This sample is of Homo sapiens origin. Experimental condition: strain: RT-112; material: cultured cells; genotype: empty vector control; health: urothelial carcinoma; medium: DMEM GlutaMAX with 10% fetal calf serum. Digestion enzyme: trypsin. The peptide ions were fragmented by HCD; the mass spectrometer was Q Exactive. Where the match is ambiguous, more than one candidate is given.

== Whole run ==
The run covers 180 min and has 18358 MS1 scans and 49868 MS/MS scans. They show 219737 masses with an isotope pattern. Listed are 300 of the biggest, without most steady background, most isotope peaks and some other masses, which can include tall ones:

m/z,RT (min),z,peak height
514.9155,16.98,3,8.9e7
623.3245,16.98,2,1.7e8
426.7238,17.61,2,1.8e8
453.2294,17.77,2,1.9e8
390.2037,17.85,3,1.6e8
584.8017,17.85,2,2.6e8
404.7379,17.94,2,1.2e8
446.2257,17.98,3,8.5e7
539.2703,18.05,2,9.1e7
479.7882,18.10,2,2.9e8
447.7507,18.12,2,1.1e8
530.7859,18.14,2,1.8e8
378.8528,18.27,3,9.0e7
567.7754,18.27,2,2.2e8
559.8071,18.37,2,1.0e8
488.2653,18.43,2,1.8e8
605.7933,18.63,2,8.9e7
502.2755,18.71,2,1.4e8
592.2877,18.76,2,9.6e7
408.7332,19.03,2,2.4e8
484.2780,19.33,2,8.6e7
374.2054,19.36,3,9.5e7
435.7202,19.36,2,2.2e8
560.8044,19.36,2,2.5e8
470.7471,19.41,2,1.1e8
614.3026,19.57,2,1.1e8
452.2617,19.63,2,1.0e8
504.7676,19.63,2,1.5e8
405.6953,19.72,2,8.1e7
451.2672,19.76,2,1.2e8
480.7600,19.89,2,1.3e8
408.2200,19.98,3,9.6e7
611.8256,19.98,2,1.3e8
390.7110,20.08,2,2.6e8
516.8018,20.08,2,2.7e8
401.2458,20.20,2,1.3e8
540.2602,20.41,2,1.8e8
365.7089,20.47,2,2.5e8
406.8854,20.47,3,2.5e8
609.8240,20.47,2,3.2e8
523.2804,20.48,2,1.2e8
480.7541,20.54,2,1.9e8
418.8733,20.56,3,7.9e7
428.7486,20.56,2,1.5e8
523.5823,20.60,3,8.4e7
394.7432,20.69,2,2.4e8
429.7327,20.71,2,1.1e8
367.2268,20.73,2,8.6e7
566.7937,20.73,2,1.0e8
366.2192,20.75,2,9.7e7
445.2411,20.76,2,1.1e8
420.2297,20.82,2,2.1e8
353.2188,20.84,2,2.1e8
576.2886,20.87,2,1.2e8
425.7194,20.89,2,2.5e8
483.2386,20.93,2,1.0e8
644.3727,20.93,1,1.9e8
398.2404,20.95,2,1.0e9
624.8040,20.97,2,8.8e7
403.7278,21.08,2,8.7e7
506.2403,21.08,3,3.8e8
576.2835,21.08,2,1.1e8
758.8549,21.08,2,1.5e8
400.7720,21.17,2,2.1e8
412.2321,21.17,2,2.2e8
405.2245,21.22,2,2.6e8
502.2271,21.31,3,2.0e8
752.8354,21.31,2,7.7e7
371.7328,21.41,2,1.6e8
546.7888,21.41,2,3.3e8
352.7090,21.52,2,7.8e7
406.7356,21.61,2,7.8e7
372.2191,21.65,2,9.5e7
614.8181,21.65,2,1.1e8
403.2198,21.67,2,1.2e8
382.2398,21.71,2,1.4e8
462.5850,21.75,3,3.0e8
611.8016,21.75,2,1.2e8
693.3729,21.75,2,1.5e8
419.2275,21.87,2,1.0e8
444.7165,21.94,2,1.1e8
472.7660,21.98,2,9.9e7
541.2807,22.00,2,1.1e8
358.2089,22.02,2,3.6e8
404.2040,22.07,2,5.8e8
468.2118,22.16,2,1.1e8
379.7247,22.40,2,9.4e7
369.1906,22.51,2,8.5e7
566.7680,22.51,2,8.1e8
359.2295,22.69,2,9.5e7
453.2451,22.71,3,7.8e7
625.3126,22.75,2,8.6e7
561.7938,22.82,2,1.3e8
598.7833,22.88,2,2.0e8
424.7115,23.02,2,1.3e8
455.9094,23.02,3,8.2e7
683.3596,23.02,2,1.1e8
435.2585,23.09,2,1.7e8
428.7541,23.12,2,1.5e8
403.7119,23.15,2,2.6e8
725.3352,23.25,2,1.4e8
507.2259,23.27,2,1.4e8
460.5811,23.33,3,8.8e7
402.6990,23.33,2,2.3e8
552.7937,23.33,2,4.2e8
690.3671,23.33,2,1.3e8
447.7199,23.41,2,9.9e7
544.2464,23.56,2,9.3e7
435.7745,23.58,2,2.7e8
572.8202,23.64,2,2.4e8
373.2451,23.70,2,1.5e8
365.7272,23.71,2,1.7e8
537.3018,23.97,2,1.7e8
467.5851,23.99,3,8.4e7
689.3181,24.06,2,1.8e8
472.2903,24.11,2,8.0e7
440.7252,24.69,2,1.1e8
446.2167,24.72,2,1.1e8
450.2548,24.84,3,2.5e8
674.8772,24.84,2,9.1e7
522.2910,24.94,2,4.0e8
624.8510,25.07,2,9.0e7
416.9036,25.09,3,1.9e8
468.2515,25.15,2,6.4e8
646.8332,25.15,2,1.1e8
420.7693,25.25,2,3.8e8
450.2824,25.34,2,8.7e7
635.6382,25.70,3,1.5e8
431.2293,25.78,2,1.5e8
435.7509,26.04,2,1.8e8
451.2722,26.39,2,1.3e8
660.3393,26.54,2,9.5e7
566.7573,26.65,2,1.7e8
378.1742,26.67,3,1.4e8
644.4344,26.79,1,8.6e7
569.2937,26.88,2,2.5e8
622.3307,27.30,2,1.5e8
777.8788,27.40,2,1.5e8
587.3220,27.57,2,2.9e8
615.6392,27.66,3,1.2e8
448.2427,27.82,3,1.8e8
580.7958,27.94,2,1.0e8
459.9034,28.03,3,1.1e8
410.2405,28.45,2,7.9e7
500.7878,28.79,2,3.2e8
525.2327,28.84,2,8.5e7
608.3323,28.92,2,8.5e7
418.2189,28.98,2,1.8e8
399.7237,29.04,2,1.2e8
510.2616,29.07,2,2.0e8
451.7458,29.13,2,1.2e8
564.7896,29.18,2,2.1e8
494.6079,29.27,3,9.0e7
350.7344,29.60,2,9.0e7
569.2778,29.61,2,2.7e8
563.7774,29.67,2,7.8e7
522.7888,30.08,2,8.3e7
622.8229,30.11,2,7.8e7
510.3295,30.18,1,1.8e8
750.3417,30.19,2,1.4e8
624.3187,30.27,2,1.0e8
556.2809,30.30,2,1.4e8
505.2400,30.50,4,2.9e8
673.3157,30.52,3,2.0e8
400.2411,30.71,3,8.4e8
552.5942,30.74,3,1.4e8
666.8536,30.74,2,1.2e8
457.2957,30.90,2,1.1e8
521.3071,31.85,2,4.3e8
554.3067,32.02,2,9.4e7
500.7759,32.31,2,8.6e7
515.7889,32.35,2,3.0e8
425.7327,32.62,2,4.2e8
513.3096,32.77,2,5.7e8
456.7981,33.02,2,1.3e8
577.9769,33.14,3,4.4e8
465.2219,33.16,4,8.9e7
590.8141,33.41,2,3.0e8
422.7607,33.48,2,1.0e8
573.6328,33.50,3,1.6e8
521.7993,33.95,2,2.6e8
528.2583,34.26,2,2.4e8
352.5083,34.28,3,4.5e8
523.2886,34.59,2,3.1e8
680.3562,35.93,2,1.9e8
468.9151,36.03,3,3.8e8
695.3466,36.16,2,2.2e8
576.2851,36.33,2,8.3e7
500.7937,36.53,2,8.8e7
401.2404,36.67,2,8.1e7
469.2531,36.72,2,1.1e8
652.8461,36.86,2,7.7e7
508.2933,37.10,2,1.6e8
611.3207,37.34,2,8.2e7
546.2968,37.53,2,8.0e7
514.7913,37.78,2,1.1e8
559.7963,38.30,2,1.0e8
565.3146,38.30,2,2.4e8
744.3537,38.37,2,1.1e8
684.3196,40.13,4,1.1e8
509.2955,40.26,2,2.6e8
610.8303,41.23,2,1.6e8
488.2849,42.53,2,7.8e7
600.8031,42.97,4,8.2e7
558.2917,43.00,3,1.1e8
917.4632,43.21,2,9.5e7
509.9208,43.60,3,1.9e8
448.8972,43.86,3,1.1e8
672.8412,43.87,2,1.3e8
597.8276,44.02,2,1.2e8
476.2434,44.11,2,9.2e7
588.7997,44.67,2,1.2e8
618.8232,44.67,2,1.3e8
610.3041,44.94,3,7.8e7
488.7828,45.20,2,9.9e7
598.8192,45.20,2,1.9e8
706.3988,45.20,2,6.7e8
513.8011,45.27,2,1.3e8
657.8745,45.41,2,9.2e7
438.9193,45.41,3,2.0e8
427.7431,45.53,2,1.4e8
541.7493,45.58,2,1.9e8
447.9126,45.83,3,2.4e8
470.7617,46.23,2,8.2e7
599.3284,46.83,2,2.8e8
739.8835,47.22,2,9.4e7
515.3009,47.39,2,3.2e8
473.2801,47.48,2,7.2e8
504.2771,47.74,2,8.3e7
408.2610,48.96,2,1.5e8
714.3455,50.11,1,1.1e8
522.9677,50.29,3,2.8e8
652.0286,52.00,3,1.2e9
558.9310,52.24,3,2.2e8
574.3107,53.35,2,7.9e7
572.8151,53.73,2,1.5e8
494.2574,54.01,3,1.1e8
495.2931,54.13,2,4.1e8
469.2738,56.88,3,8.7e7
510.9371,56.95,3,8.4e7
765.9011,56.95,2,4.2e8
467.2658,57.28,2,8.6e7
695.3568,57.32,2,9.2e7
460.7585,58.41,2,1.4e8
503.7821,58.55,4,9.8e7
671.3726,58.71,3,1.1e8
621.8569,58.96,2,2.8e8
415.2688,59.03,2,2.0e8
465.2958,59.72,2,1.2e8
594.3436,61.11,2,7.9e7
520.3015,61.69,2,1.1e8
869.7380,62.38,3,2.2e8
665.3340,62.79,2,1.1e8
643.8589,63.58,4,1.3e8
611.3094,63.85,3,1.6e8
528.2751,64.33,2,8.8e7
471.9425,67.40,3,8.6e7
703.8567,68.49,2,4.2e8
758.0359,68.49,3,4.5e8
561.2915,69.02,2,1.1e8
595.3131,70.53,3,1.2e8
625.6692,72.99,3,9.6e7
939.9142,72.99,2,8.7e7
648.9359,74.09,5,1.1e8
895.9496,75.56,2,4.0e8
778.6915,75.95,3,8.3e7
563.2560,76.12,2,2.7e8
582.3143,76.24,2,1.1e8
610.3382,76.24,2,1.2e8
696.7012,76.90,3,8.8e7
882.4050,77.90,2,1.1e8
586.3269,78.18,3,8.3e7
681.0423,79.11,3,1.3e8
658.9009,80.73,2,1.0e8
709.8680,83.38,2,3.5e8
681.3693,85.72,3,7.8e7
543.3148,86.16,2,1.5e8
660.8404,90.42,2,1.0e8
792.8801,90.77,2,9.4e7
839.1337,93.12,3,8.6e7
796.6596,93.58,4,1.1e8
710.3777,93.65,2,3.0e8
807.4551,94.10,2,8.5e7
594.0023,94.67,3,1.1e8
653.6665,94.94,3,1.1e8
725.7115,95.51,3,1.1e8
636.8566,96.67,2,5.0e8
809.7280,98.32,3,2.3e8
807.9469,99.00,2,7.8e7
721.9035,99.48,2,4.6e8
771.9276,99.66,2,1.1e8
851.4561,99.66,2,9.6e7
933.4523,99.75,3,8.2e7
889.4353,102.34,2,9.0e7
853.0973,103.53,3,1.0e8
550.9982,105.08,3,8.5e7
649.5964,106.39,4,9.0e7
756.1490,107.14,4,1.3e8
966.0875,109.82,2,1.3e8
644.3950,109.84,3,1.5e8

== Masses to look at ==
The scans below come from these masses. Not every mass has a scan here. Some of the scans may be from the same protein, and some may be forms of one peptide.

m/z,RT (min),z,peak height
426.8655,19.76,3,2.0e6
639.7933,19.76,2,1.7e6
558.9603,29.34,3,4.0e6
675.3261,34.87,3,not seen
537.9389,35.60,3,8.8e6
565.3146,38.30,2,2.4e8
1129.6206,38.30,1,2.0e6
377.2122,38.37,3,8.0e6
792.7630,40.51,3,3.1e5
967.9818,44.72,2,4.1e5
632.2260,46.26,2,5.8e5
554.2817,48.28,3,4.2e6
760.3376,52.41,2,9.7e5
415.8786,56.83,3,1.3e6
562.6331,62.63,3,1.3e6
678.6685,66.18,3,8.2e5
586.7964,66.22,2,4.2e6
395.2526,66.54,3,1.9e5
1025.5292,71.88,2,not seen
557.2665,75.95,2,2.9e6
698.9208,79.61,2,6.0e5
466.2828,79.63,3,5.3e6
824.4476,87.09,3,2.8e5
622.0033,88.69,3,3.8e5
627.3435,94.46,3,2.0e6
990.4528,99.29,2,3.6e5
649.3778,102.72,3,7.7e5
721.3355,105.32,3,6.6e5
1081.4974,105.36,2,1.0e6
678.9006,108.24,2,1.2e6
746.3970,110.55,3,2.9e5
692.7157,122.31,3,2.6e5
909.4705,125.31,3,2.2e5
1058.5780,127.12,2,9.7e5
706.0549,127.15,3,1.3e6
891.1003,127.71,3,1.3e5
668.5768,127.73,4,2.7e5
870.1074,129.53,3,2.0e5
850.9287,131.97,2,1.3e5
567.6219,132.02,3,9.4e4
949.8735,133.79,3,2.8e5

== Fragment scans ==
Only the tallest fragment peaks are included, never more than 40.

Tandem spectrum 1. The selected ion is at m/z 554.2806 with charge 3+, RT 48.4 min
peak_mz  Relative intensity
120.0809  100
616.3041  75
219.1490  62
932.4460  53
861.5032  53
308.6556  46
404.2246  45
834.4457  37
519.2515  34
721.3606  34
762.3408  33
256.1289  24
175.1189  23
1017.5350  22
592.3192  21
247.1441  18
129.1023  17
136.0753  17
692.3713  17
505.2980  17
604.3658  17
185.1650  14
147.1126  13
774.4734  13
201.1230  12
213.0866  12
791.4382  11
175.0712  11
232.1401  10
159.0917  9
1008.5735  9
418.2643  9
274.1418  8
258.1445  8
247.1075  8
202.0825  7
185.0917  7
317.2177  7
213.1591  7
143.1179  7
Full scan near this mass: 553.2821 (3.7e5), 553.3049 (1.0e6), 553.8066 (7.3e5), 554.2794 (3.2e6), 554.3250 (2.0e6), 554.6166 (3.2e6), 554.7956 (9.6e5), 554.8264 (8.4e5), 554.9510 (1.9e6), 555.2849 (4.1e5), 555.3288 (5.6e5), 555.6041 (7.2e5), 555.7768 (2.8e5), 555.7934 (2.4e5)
Putative IDs:
- FDREVDIGIPDATGR | very strong, 99%
Assigned peaks: imm. F = 120.0809 | y1 = 175.1189 | PD-CO internal = 185.0917 | PD internal = 213.0866 | y2 = 232.1401 | y6++ = 308.6556 | y4 = 404.2246 | y5 = 519.2515 | y6 = 616.3041 | b6 = 762.3408 | b8 = 932.4460
Apparently also in the isolation window: SSVLENFVGR, 2+, precursor 554.29. Ions: b2 = 175.0712 | b3 = 274.1418 | y5 = 592.3192 | y6 = 721.3606 | y7 = 834.4457

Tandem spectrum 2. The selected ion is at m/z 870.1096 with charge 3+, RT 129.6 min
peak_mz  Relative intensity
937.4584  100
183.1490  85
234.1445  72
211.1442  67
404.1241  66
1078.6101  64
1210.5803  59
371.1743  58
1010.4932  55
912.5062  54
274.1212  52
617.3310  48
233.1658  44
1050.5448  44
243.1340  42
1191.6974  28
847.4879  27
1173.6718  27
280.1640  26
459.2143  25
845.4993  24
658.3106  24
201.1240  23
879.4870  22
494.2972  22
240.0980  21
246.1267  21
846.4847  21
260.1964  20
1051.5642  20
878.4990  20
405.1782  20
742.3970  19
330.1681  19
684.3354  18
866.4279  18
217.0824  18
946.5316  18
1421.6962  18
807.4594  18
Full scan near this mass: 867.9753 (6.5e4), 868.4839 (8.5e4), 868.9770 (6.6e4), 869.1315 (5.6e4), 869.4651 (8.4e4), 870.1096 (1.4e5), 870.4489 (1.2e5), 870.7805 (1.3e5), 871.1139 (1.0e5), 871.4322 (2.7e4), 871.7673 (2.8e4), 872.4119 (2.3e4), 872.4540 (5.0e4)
Putative IDs:
- IFEQVLSELEPLC[Carbamidomethyl]LAEQDFISK | strong, 90%
Assigned peaks: a2 = 233.1658 | y2 = 234.1445 | LSE internal = 330.1681 | PLC[Carbamidomethyl] internal = 371.1743 | FEQ internal = 405.1782 | y4 = 494.2972 | b5 = 617.3310 | PLC[Carbamidomethyl]LAE internal = 684.3354 | y7 = 866.4279 | y8 = 937.4584 | y9 = 1050.5448 | y10 = 1210.5803

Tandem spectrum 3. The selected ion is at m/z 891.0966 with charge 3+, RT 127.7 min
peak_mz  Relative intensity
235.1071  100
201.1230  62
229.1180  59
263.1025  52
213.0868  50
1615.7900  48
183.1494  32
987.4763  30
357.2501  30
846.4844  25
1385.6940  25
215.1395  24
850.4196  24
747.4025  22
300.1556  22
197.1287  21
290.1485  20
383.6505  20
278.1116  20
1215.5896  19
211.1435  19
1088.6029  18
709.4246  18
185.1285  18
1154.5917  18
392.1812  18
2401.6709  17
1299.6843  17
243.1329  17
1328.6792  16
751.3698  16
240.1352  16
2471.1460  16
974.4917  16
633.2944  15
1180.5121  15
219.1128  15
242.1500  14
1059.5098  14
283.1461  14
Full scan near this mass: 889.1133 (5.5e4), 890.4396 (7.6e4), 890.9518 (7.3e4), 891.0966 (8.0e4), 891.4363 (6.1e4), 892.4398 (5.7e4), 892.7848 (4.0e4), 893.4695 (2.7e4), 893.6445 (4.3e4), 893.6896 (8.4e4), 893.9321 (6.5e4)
Putative IDs:
- DFYDLAAFITEGLEVHFVEHYR | strong, 90%
Assigned peaks: a2 = 235.1071 | b2 = 263.1025 | AAF internal = 290.1485 | DLA internal = 300.1556 | YDL internal = 392.1812 | y6 = 850.4196 | y7 = 987.4763 | y9 = 1215.5896 | y10 = 1328.6792 | y11 = 1385.6940 | y13 = 1615.7900

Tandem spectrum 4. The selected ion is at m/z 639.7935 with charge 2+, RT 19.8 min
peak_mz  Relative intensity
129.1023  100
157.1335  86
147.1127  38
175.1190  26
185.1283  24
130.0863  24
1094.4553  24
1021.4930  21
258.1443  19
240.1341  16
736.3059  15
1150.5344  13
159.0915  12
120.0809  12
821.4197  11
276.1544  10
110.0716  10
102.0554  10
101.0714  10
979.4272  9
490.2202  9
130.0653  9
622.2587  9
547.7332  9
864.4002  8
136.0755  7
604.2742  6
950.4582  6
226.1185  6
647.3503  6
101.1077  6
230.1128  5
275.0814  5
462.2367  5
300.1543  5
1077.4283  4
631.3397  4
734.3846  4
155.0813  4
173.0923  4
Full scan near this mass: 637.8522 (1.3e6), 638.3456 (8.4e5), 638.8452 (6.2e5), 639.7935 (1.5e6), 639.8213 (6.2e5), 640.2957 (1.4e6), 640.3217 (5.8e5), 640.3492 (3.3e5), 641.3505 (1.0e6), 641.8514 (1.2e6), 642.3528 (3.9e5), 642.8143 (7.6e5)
Putative IDs:
- ALDDKNC[Carbamidomethyl]WEK | very strong, 99%
Assigned peaks: imm. K = 101.1077 | imm. E = 102.0554 | y1-H2O = 129.1023 | y1-NH3 = 130.0863 | y1 = 147.1127 | a2 = 157.1335 | imm. W = 159.0915 | b2 = 185.1283 | y2-H2O = 258.1443 | NC[Carbamidomethyl] internal = 275.0814 | y2 = 276.1544 | b3 = 300.1543 | y3 = 462.2367 | y7++ = 490.2202 | y8++ = 547.7332 | y9++ = 604.2742 | y4 = 622.2587 | y5 = 736.3059 | y6 = 864.4002 | y7 = 979.4272 | y8-NH3 = 1077.4283 | y8 = 1094.4553

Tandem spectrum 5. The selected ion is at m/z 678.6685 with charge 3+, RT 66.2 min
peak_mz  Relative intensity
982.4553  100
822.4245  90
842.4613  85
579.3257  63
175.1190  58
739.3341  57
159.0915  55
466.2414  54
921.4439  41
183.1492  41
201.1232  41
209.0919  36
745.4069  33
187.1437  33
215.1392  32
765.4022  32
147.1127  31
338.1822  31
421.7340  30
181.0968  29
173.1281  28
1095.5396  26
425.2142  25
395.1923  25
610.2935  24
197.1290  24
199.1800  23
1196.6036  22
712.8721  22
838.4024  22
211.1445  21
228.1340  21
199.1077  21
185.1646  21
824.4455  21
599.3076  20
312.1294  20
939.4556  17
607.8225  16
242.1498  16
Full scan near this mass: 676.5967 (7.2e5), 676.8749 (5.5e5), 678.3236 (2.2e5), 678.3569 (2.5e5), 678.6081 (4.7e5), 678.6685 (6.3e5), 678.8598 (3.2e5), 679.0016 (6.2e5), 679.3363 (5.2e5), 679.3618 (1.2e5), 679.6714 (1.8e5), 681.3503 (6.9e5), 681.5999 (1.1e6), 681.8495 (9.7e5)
Putative IDs:
- SSHLGQEVTLC[Carbamidomethyl]GWIQYR | very strong, 99%
Assigned peaks: imm. W = 159.0915 | VT-CO internal = 173.1281 | y1 = 175.1190 | TL-CO internal = 187.1437 | TL-H2O internal = 197.1290 | VT internal = 201.1232 | TL internal = 215.1392 | IQ internal = 242.1498 | b3 = 312.1294 | y2 = 338.1822 | b4 = 425.2142 | y3 = 466.2414 | y4 = 579.3257 | b6 = 610.2935 | b7 = 739.3341 | y5 = 765.4022 | y6 = 822.4245 | b8 = 838.4024 | b9-H2O = 921.4439 | b9 = 939.4556 | y7 = 982.4553 | y8 = 1095.5396

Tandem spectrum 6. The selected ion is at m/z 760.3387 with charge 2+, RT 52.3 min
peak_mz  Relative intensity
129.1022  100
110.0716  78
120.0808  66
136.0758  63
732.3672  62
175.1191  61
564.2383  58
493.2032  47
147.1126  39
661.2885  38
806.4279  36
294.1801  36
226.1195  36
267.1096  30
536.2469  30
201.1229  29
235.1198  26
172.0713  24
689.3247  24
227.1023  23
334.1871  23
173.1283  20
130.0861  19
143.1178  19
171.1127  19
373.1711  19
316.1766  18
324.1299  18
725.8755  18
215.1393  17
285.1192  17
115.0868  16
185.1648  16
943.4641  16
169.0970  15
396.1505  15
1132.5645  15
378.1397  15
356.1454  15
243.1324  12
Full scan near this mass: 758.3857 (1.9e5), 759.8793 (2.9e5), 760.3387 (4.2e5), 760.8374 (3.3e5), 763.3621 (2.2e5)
Putative IDs:
- GNGTEEDYNFVFK | strong, 90%
Assigned peaks: imm. F = 120.0808 | y1-H2O = 129.1022 | y1-NH3 = 130.0861 | imm. Y = 136.0758 | y1 = 147.1126 | b2 = 172.0713 | y2 = 294.1801

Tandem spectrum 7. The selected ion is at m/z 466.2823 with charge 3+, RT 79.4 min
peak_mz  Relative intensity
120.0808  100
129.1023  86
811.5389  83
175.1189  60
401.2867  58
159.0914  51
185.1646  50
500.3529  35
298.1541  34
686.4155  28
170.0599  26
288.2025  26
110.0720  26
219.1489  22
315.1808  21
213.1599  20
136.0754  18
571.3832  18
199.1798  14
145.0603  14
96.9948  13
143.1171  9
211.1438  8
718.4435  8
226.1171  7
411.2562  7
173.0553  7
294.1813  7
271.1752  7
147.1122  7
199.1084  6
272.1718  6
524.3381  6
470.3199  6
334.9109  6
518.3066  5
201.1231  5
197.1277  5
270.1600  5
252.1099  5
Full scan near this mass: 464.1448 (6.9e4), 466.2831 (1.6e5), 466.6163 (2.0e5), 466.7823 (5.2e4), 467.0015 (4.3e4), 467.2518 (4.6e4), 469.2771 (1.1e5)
Putative IDs:
- DGVWKPTLVILR | very strong, 99%
Assigned peaks: a2 = 145.0603 | imm. W = 159.0914 | b2 = 173.0553 | y1 = 175.1189 | y2-NH3 = 271.1752 | y2 = 288.2025 | y3 = 401.2867 | PTLV internal = 411.2562 | y8++ = 470.3199 | y4 = 500.3529 | y7 = 811.5389

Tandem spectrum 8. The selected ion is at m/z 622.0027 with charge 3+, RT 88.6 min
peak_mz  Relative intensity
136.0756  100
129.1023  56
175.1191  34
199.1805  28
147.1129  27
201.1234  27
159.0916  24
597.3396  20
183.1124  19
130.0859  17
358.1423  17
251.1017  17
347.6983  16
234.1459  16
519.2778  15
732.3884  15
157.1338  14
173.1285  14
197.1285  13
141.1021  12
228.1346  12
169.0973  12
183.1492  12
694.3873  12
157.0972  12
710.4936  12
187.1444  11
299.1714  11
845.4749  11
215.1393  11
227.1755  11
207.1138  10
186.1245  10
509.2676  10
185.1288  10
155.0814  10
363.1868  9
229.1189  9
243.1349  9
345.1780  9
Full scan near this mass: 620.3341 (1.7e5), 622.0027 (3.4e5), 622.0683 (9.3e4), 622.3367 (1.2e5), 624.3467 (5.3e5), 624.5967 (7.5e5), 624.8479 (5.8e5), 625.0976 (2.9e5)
Putative IDs:
- FDKLC[Carbamidomethyl]LELLNVGVESK | strong, 90%
Assigned peaks: y1-H2O = 129.1023 | y1-NH3 = 130.0859 | y1 = 147.1129 | y2 = 234.1459 | y3-H2O = 345.1780 | y3 = 363.1868 | y5 = 519.2778 | y7 = 732.3884 | y8 = 845.4749

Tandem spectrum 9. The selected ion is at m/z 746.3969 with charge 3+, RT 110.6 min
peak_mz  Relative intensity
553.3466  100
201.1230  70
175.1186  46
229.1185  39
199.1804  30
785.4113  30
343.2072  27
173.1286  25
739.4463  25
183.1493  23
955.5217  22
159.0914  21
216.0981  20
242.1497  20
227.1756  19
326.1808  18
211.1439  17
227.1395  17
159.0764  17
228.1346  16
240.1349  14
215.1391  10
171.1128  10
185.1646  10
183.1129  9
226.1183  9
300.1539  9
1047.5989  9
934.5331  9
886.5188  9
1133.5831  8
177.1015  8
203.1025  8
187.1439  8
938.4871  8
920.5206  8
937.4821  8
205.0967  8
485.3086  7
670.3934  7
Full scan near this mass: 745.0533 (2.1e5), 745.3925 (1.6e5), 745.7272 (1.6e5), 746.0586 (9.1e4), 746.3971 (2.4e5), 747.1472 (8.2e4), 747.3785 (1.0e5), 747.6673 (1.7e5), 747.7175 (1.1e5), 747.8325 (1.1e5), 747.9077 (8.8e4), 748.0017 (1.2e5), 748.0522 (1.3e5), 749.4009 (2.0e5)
Putative IDs:
- ERGITLDLGFSC[Carbamidomethyl]FSVPLPAR with an M+2 precursor | strong, 90%
Assigned peaks: y1 = 175.1186 | y3-NH3 = 326.1808 | y3 = 343.2072 | y5 = 553.3466 | b6 = 670.3934 | y7 = 739.4463 | b7 = 785.4113 | y8 = 886.5188 | b9-NH3 = 938.4871 | b9 = 955.5217 | y10 = 1133.5831

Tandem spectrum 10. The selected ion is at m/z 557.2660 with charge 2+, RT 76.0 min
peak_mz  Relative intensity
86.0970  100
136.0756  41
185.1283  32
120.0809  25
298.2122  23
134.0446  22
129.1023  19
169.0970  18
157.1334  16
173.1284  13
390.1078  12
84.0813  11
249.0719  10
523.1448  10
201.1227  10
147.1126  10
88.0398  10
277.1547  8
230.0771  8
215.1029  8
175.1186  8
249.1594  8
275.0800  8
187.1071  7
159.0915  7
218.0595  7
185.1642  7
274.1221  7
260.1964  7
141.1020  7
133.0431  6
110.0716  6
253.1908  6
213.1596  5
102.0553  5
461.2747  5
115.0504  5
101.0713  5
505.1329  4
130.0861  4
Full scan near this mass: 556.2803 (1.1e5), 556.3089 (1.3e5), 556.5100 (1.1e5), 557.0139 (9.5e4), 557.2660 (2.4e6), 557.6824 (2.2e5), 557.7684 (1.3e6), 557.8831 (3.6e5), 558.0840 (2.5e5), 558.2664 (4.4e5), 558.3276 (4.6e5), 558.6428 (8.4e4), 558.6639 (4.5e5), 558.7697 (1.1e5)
Putative IDs:
- SIEC[Carbamidomethyl]YSINK | strong, 90%
Assigned peaks: imm. K-NH3 = 84.0813 | imm. L/I = 86.0970 | imm. E = 102.0553 | y1-H2O = 129.1023 | y1-NH3 = 130.0861 | imm. C(cam) = 133.0431 | imm. Y = 136.0756 | y1 = 147.1126 | a2 = 173.1284 | b2 = 201.1227 | y4 = 461.2747

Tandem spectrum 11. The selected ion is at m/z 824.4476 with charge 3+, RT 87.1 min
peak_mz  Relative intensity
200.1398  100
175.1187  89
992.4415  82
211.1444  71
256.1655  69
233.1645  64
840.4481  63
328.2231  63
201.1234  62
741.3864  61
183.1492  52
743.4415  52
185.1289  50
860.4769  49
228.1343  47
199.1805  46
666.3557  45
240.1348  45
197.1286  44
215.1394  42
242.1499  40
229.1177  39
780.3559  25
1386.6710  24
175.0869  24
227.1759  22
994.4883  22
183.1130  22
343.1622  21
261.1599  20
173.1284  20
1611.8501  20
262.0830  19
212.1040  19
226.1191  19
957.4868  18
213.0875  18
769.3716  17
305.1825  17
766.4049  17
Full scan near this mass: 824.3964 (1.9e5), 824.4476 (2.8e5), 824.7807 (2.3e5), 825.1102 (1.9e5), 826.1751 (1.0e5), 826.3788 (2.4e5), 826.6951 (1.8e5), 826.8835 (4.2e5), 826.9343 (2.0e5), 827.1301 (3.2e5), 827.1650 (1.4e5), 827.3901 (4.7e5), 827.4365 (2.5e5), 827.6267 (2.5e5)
Putative IDs: no reliable match

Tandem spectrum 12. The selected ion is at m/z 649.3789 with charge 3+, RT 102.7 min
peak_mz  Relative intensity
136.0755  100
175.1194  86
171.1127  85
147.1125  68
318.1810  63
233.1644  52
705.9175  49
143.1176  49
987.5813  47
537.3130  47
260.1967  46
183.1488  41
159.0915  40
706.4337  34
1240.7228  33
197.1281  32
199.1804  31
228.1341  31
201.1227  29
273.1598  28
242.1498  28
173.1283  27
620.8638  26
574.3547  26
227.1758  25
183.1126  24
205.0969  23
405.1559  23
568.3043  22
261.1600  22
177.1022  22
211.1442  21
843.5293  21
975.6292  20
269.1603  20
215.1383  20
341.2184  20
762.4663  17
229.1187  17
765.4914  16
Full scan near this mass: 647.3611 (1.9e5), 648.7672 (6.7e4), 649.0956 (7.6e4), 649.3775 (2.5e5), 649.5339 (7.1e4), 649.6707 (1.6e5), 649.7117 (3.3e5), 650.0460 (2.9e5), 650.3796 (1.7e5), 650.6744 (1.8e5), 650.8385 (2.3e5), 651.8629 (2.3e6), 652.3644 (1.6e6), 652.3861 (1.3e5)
Putative IDs: no confident match

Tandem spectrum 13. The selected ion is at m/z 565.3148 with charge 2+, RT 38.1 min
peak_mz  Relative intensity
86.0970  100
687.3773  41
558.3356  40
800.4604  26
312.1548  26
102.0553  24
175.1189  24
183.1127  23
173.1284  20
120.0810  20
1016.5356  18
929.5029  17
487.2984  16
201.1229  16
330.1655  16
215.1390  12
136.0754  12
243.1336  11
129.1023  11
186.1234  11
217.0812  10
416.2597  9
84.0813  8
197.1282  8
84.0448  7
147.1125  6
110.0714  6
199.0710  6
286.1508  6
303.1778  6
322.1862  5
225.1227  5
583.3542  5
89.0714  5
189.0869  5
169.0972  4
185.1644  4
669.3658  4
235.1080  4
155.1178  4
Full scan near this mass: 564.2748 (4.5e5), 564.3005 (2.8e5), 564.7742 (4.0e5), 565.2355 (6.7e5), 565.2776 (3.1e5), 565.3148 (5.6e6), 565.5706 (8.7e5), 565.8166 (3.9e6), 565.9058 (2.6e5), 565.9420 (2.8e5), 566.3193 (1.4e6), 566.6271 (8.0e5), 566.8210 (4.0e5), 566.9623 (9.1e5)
Putative IDs:
- LSELEAALQR | very strong, 99%
Assigned peaks: imm. E-H2O = 84.0448 | imm. L/I = 86.0970 | imm. E = 102.0553 | a2 = 173.1284 | y1 = 175.1189 | b2-H2O = 183.1127 | SE-CO internal = 189.0869 | SE-H2O internal = 199.0710 | b2 = 201.1229 | EL-CO internal = 215.1390 | SE internal = 217.0812 | EL-H2O internal = 225.1227 | EL internal = 243.1336 | y2-NH3 = 286.1508 | y2 = 303.1778 | b3-H2O = 312.1548 | b3 = 330.1655 | y3 = 416.2597 | y4 = 487.2984 | y5 = 558.3356 | y6-H2O = 669.3658 | y6 = 687.3773 | y7 = 800.4604 | y8 = 929.5029 | y9 = 1016.5356

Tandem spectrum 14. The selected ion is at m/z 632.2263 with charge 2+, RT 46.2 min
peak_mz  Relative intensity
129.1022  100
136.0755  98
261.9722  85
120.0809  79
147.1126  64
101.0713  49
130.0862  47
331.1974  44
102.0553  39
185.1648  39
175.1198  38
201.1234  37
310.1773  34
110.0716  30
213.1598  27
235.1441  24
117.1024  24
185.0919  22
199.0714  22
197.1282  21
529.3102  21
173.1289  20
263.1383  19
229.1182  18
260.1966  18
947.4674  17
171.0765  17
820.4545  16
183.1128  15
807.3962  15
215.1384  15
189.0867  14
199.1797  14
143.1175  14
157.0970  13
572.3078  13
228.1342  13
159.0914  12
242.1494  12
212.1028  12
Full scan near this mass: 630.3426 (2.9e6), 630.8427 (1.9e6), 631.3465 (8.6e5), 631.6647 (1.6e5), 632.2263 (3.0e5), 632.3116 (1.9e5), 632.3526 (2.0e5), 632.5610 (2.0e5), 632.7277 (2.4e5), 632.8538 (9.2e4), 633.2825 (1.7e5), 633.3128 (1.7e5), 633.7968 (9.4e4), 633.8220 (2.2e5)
Putative IDs: none found

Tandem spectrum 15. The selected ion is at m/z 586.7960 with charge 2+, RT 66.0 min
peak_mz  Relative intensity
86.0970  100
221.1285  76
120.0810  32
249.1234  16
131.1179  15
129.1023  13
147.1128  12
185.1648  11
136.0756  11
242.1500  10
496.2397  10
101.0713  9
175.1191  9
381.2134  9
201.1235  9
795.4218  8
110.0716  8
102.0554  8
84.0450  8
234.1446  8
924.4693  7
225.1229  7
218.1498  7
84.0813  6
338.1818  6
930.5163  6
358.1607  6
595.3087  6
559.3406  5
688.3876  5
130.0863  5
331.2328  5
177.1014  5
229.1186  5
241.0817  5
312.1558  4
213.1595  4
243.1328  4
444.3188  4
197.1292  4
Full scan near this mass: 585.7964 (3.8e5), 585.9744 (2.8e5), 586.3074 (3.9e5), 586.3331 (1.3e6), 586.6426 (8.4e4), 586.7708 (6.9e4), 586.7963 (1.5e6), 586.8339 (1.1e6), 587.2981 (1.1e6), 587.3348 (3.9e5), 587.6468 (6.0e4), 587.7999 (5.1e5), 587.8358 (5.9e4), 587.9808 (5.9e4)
Putative IDs:
- TFESLVDFSK | very strong, 99%
Assigned peaks: imm. E-H2O = 84.0450 | imm. K-NH3 = 84.0813 | imm. L/I = 86.0970 | imm. E = 102.0554 | imm. F = 120.0810 | y1-H2O = 129.1023 | y1-NH3 = 130.0863 | y1 = 147.1128 | LV-CO internal = 185.1648 | SL internal = 201.1235 | LV internal = 213.1595 | a2 = 221.1285 | y2 = 234.1446 | b2 = 249.1234 | y3 = 381.2134 | y4 = 496.2397 | y5 = 595.3087 | y7 = 795.4218 | y8 = 924.4693

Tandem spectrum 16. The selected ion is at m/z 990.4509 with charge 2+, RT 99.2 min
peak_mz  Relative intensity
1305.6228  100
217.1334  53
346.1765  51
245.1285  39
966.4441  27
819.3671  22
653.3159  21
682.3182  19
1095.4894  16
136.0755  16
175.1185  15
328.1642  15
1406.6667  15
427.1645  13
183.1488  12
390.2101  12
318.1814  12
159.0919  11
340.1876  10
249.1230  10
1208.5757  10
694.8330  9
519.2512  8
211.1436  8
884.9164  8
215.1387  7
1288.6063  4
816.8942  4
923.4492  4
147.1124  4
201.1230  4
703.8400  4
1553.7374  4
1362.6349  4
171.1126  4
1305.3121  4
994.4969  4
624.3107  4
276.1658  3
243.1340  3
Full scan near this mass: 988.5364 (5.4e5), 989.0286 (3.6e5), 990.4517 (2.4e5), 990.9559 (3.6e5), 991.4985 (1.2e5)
Putative IDs:
- C[Pyro-carbamidomethyl]SVPFTPIEFHYENTR | moderate, 70%
Assigned peaks: imm. Y = 136.0755 | y1 = 175.1185 | PI-CO internal = 183.1488 | PI internal = 211.1436 | IE-CO internal = 215.1387 | PF-CO internal = 217.1334 | IE internal = 243.1340 | PF internal = 245.1285 | FT internal = 249.1230 | y2 = 276.1658 | PFT-H2O internal = 328.1642 | PIE internal = 340.1876 | PFT internal = 346.1765 | y3 = 390.2101 | b4 = 427.1645 | y4 = 519.2512 | PIEFH internal = 624.3107 | y10++ = 653.3159 | y5 = 682.3182 | y11-H2O++ = 694.8330 | y11++ = 703.8400 | y13-H2O++ = 816.8942 | y6 = 819.3671 | y7 = 966.4441 | y8 = 1095.4894 | y9 = 1208.5757 | y10-NH3 = 1288.6063 | y10 = 1305.6228 | y11 = 1406.6667 | y12 = 1553.7374

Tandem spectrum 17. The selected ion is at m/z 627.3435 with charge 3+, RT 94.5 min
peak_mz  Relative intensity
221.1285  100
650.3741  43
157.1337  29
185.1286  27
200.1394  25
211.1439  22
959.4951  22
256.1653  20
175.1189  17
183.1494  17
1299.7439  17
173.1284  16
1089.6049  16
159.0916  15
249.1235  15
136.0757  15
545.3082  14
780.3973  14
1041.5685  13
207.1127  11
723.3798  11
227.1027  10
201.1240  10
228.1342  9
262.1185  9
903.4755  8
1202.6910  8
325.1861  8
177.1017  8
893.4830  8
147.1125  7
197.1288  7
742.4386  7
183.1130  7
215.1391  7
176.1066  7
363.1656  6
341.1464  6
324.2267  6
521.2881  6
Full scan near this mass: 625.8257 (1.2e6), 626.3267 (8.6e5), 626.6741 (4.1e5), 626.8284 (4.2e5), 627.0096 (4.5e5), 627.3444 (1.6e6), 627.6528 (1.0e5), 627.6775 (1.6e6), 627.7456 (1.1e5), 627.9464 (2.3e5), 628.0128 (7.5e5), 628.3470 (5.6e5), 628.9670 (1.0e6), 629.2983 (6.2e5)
Putative IDs:
- ILC[Carbamidomethyl]HQLLVQVC[Carbamidomethyl]DLLR | weak, 60%
- PIPITASVEIQEPSSRR | very weak, 5%
The fragments do not clearly separate these candidates.
Assigned peaks (first sequence): y1 = 175.1189 | y7 = 903.4755

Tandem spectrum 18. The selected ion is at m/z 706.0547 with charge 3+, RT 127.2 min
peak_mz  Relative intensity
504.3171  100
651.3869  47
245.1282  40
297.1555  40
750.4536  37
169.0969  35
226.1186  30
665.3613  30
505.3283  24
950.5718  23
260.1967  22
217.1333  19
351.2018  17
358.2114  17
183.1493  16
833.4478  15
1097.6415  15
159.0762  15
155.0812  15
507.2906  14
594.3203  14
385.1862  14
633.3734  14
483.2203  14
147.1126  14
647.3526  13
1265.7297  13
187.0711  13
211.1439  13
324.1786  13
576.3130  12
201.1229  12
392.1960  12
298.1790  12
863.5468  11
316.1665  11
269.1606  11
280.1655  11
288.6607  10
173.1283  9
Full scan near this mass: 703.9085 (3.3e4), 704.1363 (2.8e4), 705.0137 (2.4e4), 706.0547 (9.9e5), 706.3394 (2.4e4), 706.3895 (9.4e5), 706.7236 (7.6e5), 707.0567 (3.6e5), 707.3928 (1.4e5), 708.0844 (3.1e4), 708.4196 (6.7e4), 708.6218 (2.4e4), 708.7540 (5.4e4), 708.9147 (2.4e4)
Putative IDs:
- GEPGAAPLSAPAFSLVFPFLK | very strong, 99%
Assigned peaks: y1 = 147.1126 | PG internal = 155.0812 | a2 = 159.0762 | AP internal = 169.0969 | LS-CO internal = 173.1283 | PL-CO internal = 183.1493 | b2 = 187.0711 | LS internal = 201.1229 | PL internal = 211.1439 | FP-CO internal = 217.1333 | PGA internal = 226.1186 | FP internal = 245.1282 | y2 = 260.1967 | PLS-H2O internal = 280.1655 | PGAA internal = 297.1555 | PLS internal = 298.1790 | PAF internal = 316.1665 | PFL internal = 358.2114 | FPF internal = 392.1960 | b6 = 483.2203 | y4 = 504.3171 | PGAAPL internal = 507.2906 | y11++ = 633.3734 | y5 = 651.3869 | y6 = 750.4536 | y7 = 863.5468 | y8 = 950.5718 | y9 = 1097.6415 | y11 = 1265.7297

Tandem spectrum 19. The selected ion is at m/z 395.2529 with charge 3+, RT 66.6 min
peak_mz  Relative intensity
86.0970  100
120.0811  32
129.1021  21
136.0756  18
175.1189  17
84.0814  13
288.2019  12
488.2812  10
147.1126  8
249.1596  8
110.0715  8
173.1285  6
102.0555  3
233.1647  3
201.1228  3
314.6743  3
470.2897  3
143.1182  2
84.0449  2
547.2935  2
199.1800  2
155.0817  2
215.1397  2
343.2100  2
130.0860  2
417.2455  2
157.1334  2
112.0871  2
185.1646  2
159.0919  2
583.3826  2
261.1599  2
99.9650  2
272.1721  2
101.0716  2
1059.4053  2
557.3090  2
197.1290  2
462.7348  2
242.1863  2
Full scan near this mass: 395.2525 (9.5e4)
Putative IDs:
- IKIDIIAELR | very strong, 99%
Assigned peaks: imm. E-H2O = 84.0449 | imm. K-NH3 = 84.0814 | imm. L/I = 86.0970 | imm. E = 102.0555 | imm. R-NH3 = 112.0871 | y1 = 175.1189 | b2 = 242.1863 | y2 = 288.2019 | y3 = 417.2455 | b4 = 470.2897 | y4 = 488.2812 | b5 = 583.3826

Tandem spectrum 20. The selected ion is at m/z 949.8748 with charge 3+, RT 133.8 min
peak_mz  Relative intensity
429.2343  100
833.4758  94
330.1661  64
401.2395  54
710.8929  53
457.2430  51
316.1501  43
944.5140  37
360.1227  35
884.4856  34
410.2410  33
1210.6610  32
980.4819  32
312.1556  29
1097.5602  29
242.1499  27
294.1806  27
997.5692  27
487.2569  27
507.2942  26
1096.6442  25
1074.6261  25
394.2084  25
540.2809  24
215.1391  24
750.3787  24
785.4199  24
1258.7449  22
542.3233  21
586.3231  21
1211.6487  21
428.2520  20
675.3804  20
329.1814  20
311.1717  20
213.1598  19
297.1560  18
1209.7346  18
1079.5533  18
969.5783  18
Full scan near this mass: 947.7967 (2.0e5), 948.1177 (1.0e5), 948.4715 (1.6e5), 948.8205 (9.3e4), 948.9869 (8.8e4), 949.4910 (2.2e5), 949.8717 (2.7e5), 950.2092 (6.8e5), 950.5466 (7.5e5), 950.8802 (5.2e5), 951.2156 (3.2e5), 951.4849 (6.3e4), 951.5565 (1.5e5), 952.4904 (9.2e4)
Putative IDs:
- ITDVIPPQAINEFTVLVLVNTIYFK | strong, 90%
Assigned peaks: b2 = 215.1391 | y2 = 294.1806 | PQA internal = 297.1560 | NTI-H2O internal = 311.1717 | b3-H2O = 312.1556 | TDV internal = 316.1501 | NTI internal = 329.1814 | b3 = 330.1661 | PPQA internal = 394.2084 | a4 = 401.2395 | PQAI internal = 410.2410 | LVNT internal = 428.2520 | b4 = 429.2343 | y3 = 457.2430 | PPQAI internal = 507.2942 | b5 = 542.3233 | y6 = 785.4199 | y7 = 884.4856 | y8 = 997.5692 | y9 = 1096.6442 | y10 = 1209.7346

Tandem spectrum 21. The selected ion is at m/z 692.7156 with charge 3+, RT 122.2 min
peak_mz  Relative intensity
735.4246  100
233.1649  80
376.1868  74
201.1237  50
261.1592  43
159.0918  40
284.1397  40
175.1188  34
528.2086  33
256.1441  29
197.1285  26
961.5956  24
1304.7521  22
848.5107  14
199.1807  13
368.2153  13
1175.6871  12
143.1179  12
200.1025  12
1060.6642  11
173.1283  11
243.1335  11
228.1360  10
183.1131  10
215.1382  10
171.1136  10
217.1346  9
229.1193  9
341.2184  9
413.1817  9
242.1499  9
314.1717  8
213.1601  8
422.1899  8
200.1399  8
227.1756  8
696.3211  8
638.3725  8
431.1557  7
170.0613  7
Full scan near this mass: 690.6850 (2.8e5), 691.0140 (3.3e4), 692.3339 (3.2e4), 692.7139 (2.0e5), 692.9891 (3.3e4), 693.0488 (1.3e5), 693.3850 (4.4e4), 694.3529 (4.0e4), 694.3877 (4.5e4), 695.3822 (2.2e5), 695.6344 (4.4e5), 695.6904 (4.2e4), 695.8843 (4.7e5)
Putative IDs:
- FLDLPWEDVLLPHVLNR | very strong, 99%
Assigned peaks: imm. W = 159.0918 | y1 = 175.1188 | LL-CO internal = 199.1807 | LN-CO internal = 200.1399 | LD-CO internal = 201.1237 | VL internal = 213.1601 | LL internal = 227.1756 | LN internal = 228.1360 | LD internal = 229.1193 | a2 = 233.1649 | PW-CO internal = 256.1441 | b2 = 261.1592 | PW internal = 284.1397 | y6++ = 368.2153 | b3 = 376.1868 | PWE internal = 413.1817 | WED internal = 431.1557 | PWED internal = 528.2086 | y5 = 638.3725 | y6 = 735.4246 | y7 = 848.5107 | y8 = 961.5956 | y9 = 1060.6642 | y10 = 1175.6871

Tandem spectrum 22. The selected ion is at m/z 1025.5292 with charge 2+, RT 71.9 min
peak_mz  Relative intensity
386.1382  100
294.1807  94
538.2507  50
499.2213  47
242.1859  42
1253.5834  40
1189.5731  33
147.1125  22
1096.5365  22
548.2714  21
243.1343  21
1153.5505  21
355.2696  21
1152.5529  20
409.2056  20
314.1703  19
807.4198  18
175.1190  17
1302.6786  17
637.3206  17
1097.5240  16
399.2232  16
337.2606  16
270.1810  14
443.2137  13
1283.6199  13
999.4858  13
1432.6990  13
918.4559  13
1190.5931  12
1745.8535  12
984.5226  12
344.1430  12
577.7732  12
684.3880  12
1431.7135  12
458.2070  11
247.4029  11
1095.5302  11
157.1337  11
Putative IDs:
- LKLEAELGNM[Oxidation]QGLVEDFK | very strong, 99%
Assigned peaks: y1 = 147.1125 | b2 = 242.1859 | LE internal = 243.1343 | GLV internal = 270.1810 | y2 = 294.1807 | LEA internal = 314.1703 | b3-H2O = 337.2606 | VED internal = 344.1430 | b3 = 355.2696 | GLVE internal = 399.2232 | y3 = 409.2056 | LEAE internal = 443.2137 | y4 = 538.2507 | y5 = 637.3206 | b6 = 684.3880 | y7 = 807.4198 | y8-NH3 = 918.4559 | y11 = 1253.5834 | b12-NH3 = 1283.6199 | y13-CH4SO = 1431.7135

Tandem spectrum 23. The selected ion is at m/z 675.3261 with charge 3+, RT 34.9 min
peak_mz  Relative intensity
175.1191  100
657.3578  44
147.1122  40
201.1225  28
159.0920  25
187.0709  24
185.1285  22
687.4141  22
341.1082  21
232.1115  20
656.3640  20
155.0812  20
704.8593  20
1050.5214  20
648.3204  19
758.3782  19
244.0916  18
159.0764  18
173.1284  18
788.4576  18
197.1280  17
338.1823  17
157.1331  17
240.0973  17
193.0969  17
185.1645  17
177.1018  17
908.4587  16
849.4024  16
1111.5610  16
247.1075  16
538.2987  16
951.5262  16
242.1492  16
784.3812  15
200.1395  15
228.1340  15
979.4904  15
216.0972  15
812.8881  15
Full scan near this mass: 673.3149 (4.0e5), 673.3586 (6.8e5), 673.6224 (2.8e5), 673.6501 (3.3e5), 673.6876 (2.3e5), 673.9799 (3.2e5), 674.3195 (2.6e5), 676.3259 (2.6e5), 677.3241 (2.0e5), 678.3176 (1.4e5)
Putative IDs: no peptide assigned

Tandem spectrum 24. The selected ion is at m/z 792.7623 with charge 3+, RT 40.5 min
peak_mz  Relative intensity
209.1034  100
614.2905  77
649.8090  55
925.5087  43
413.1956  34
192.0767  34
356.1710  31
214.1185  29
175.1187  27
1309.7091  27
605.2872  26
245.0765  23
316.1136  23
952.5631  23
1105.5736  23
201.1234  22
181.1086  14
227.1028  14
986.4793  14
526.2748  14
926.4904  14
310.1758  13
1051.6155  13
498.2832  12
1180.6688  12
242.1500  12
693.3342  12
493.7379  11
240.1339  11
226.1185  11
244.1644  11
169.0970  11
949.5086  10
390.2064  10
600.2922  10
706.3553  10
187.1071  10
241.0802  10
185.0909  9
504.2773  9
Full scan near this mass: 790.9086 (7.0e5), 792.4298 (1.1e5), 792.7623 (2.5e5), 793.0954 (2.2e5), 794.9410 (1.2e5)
Putative IDs:
- AHFGLPSVEKEEVEGRPPIGVK with an M+1 precursor | strong, 90%
Assigned peaks: a2 = 181.1086 | b2 = 209.1034 | b3 = 356.1710 | b4 = 413.1956 | a5 = 498.2832 | b5 = 526.2748 | y17++ = 925.5087 | y9 = 952.5631 | y10 = 1051.6155 | y11 = 1180.6688 | y12 = 1309.7091

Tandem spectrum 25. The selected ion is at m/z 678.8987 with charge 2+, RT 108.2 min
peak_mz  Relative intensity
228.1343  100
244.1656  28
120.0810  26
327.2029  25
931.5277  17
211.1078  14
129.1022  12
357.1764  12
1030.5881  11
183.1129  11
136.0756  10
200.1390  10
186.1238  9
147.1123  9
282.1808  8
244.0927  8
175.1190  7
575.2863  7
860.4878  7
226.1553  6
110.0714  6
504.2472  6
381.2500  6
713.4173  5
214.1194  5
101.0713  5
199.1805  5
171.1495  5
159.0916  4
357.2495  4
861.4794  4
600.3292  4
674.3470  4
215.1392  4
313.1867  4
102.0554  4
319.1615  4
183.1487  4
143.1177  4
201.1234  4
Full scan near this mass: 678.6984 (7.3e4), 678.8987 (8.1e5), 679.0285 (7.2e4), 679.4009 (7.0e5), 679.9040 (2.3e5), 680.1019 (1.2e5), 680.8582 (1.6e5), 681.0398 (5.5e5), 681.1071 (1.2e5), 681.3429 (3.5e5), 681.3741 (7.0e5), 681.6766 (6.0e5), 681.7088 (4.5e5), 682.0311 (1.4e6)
Putative IDs:
- LNVVAFLNELPK | very strong, 99%
Assigned peaks: imm. E = 102.0554 | imm. F = 120.0810 | y1-H2O = 129.1022 | y1 = 147.1123 | NV-CO internal = 186.1238 | a2 = 200.1390 | b2-NH3 = 211.1078 | NV internal = 214.1194 | y2-H2O = 226.1553 | b2 = 228.1343 | NE internal = 244.0927 | y2 = 244.1656 | NVV internal = 313.1867 | b3 = 327.2029 | LNE internal = 357.1764 | y3 = 357.2495 | FLNE internal = 504.2472 | y5 = 600.3292 | y6 = 713.4173 | y7 = 860.4878 | y8 = 931.5277 | y9 = 1030.5881

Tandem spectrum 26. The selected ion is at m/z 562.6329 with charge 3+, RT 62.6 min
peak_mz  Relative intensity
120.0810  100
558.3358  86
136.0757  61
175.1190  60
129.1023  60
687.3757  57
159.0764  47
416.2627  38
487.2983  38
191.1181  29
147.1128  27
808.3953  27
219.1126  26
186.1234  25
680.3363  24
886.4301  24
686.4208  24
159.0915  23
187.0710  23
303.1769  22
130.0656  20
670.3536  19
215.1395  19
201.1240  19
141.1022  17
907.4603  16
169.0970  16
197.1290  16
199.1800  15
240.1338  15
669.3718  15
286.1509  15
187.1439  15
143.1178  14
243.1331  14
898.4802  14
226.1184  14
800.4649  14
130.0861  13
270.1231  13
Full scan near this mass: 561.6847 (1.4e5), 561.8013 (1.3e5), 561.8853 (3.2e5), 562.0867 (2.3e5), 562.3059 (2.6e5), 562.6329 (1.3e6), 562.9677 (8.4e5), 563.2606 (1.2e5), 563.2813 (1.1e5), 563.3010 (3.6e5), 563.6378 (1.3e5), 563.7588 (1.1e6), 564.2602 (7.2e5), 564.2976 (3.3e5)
Putative IDs:
- DANAK[Carbamidomethyl]LSELEAALQR | weak, 40%
- [Carbamidomethyl]-DANAKLSELEAALQR | very weak, 30%
Same sequence; the site is what is uncertain.
Assigned peaks (first sequence): a2 = 159.0764 | y1 = 175.1190 | b2 = 187.0710 | LS internal = 201.1240 | EL-CO internal = 215.1395 | EL internal = 243.1331 | y2-NH3 = 286.1509 | y2 = 303.1769 | y3 = 416.2627 | y4 = 487.2983 | y5 = 558.3358 | y6-H2O = 669.3718 | b6 = 670.3536 | y6 = 687.3757 | y7 = 800.4649 | b8 = 886.4301

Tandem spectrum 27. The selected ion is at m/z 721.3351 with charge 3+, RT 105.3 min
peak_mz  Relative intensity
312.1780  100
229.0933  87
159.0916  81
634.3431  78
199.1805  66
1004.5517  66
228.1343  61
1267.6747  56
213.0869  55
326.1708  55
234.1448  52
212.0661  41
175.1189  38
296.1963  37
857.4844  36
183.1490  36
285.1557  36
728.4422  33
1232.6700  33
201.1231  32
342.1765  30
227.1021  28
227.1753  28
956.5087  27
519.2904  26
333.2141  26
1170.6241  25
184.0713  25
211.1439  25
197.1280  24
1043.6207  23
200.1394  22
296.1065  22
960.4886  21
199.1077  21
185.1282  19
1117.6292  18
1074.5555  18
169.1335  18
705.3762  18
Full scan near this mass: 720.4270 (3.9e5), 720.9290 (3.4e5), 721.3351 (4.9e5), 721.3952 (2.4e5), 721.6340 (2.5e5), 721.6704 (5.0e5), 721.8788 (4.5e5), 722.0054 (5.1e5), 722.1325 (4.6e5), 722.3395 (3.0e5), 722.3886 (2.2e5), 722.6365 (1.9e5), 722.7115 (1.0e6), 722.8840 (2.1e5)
Putative IDs:
- LISVC[Carbamidomethyl]YFESENDWWVSK | strong, 90%
Assigned peaks: imm. W = 159.0916 | a2 = 199.1805 | b2 = 227.1753 | y2 = 234.1448 | b3-H2O = 296.1963 | y3 = 333.2141 | y4 = 519.2904 | y5 = 705.3762

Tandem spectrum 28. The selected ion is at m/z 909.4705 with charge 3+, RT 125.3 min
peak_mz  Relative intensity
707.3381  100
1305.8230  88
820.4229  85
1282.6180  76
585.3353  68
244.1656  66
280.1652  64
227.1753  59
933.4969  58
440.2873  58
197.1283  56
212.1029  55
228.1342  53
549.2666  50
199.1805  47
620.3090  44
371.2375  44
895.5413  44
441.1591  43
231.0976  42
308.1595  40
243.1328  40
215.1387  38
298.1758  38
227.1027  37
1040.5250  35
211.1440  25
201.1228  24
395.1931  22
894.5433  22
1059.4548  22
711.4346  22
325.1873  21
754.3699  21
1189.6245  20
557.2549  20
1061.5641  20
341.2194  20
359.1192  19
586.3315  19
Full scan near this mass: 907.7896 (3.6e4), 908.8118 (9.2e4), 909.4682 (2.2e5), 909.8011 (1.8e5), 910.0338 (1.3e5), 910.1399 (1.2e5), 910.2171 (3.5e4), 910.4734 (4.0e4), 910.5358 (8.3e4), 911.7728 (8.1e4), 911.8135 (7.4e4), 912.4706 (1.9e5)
Putative IDs:
- QDDVVQLELPVTEAQQLLSAC[Carbamidomethyl]LEK | strong, 90%
Assigned peaks: PVT-H2O internal = 280.1652 | PVT internal = 298.1758 | VQL internal = 341.2194 | b3 = 359.1192 | VVQL internal = 440.2873 | b4-NH3 = 441.1591 | y4 = 549.2666 | b5 = 557.2549 | y5 = 620.3090 | y6 = 707.3381 | y7 = 820.4229 | y8 = 933.4969 | b9 = 1040.5250 | y9 = 1061.5641 | y10 = 1189.6245

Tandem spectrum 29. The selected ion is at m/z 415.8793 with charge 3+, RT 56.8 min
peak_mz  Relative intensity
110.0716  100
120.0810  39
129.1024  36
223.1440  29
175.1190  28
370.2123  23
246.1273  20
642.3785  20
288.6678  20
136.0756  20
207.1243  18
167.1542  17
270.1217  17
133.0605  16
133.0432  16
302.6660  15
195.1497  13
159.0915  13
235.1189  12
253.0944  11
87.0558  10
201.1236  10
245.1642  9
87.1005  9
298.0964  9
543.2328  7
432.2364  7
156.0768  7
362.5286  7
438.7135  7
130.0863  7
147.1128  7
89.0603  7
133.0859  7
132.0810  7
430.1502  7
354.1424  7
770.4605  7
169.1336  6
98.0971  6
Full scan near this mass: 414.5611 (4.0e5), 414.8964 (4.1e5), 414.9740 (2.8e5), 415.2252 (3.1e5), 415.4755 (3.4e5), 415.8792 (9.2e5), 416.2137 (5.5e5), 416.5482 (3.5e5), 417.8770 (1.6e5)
Putative IDs:
- QAAVDIC[Carbamidomethyl]AELR | weak, 40%
Assigned peaks: imm. C(cam) = 133.0432 | y1 = 175.1190 | b4 = 370.2123 | y7++ = 438.7135

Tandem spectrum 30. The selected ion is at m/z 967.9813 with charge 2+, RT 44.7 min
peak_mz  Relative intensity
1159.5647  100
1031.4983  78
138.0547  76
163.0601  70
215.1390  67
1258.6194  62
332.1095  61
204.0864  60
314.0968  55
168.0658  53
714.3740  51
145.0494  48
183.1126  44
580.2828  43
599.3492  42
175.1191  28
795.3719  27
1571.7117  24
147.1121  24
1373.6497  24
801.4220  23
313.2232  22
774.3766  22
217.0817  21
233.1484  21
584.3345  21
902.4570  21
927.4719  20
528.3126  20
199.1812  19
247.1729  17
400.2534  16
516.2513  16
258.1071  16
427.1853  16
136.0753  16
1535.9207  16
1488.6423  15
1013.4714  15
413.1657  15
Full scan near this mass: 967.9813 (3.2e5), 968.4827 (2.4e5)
Putative IDs:
- KLASQADSTEQVDDTILT | very strong, 99%
Assigned peaks: y2-H2O = 215.1390 | DT internal = 217.0817 | y2 = 233.1484 | EQ internal = 258.1071 | b3 = 313.2232 | DDT-H2O internal = 314.0968 | DDT internal = 332.1095 | b4 = 400.2534 | b10++ = 516.2513 | b5 = 528.3126 | b11++ = 580.2828 | b6 = 599.3492 | b7 = 714.3740 | b15++ = 795.3719 | b9 = 902.4570 | b10 = 1031.4983 | b11 = 1159.5647 | b12 = 1258.6194 | b13 = 1373.6497 | b15-H2O = 1571.7117

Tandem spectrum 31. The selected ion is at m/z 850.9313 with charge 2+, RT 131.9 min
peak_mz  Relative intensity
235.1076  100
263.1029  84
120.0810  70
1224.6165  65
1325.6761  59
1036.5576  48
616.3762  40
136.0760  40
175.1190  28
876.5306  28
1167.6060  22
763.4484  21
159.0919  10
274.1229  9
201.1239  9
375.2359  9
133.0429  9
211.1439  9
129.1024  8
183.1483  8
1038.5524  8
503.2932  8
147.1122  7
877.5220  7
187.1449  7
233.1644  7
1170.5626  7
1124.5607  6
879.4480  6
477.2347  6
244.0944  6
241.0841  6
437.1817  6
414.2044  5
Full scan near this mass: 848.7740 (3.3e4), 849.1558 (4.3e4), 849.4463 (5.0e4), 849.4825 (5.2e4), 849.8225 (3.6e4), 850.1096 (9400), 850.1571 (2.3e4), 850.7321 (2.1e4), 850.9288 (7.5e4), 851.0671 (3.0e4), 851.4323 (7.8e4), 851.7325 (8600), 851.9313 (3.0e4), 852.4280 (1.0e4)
Putative IDs:
- DFLTGMC[Carbamidomethyl]LFLQSLR | very strong, 99%
Assigned peaks: imm. F = 120.0810 | imm. C(cam) = 133.0429 | y1 = 175.1190 | SL internal = 201.1239 | a2 = 235.1076 | b2 = 263.1029 | C[Carbamidomethyl]L internal = 274.1229 | y3 = 375.2359 | b4 = 477.2347 | y4 = 503.2932 | y5 = 616.3762 | y6 = 763.4484 | y7 = 876.5306 | y8 = 1036.5576 | y9 = 1167.6060 | y10 = 1224.6165 | y11 = 1325.6761

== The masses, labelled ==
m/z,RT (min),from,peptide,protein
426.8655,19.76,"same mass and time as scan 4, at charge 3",ALDDKNC[Carbamidomethyl]WEK,COPA
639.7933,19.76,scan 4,ALDDKNC[Carbamidomethyl]WEK,COPA
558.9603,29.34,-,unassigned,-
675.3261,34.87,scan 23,unassigned,-
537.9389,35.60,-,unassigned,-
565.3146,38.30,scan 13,LSELEAALQR,KRT8 (or a close relative)
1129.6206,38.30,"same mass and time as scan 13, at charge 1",LSELEAALQR,KRT8 (or a close relative)
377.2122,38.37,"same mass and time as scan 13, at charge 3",LSELEAALQR,KRT8 (or a close relative)
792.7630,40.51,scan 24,AHFGLPSVEKEEVEGRPPIGVK with an M+1 precursor,AP1M2
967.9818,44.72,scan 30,KLASQADSTEQVDDTILT,GCN1
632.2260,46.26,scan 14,unassigned,-
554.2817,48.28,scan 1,FDREVDIGIPDATGR,VCP
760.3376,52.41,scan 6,GNGTEEDYNFVFK,RAB25
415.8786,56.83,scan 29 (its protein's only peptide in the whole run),QAAVDIC[Carbamidomethyl]AELR (only a guess),"MIEF1, if the peptide is right (rests on one peptide)"
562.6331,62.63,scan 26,DANAK[Carbamidomethyl]LSELEAALQR (only a guess),"KRT8 (or a close relative), if the peptide is right"
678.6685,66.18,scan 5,SSHLGQEVTLC[Carbamidomethyl]GWIQYR,DARS2
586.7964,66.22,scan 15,TFESLVDFSK,HADH
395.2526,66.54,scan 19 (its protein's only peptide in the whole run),IKIDIIAELR,METTL5 (rests on one peptide)
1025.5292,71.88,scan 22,LKLEAELGNM[Oxidation]QGLVEDFK,KRT8 (or a close relative)
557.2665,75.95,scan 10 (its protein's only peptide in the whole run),SIEC[Carbamidomethyl]YSINK,KLHL8 (rests on one peptide)
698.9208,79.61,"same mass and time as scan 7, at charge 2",DGVWKPTLVILR,ARPC1A
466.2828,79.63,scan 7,DGVWKPTLVILR,ARPC1A
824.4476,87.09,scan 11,unassigned,-
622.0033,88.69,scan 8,FDKLC[Carbamidomethyl]LELLNVGVESK,EIF4G2
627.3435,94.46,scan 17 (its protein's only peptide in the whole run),ILC[Carbamidomethyl]HQLLVQVC[Carbamidomethyl]DLLR (uncertain),"FRMD6, if the peptide is right (rests on one peptide)"
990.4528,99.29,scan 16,C[Pyro-carbamidomethyl]SVPFTPIEFHYENTR (uncertain),"NXF1, if the peptide is right"
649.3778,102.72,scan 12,unassigned,-
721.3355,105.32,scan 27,LISVC[Carbamidomethyl]YFESENDWWVSK,ARPC1A
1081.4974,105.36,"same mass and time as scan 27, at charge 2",LISVC[Carbamidomethyl]YFESENDWWVSK,ARPC1A
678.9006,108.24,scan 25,LNVVAFLNELPK,NXF1
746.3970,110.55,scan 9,ERGITLDLGFSC[Carbamidomethyl]FSVPLPAR with an M+2 precursor,EEFSEC
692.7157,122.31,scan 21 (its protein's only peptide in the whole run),FLDLPWEDVLLPHVLNR,FBXL15 (rests on one peptide)
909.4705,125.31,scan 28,QDDVVQLELPVTEAQQLLSAC[Carbamidomethyl]LEK,BIRC6
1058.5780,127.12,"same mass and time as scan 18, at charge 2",GEPGAAPLSAPAFSLVFPFLK,GCN1
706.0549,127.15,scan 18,GEPGAAPLSAPAFSLVFPFLK,GCN1
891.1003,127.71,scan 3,DFYDLAAFITEGLEVHFVEHYR,LONP1
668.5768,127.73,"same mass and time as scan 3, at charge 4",DFYDLAAFITEGLEVHFVEHYR,LONP1
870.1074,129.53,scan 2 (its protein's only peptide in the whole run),IFEQVLSELEPLC[Carbamidomethyl]LAEQDFISK,EXOC1 (rests on one peptide)
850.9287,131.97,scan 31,DFLTGMC[Carbamidomethyl]LFLQSLR,GMPPB
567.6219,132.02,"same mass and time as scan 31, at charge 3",DFLTGMC[Carbamidomethyl]LFLQSLR,GMPPB
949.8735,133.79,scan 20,ITDVIPPQAINEFTVLVLVNTIYFK,"SERPINC1 of Bos taurus, a contaminant"

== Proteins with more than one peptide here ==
- Scans 7 and 27: 2 peptides of Actin-related protein 2/3 complex subunit 1A (ARPC1A, Q92747). These scans cover residues 83-94 and 119-135 of its 370 residues.
- Scans 13 and 22: 2 peptides of Keratin, type II cytoskeletal 8 (KRT8, P05787). These scans cover residues 159-176 and 353-362 of its 483 residues. Scan 26 may belong here too.
- Scans 18 and 30: 2 peptides of Stalled ribosome sensor GCN1 (GCN1, Q92616). These scans cover residues 966-986 and 2654-2671 of its 2671 residues.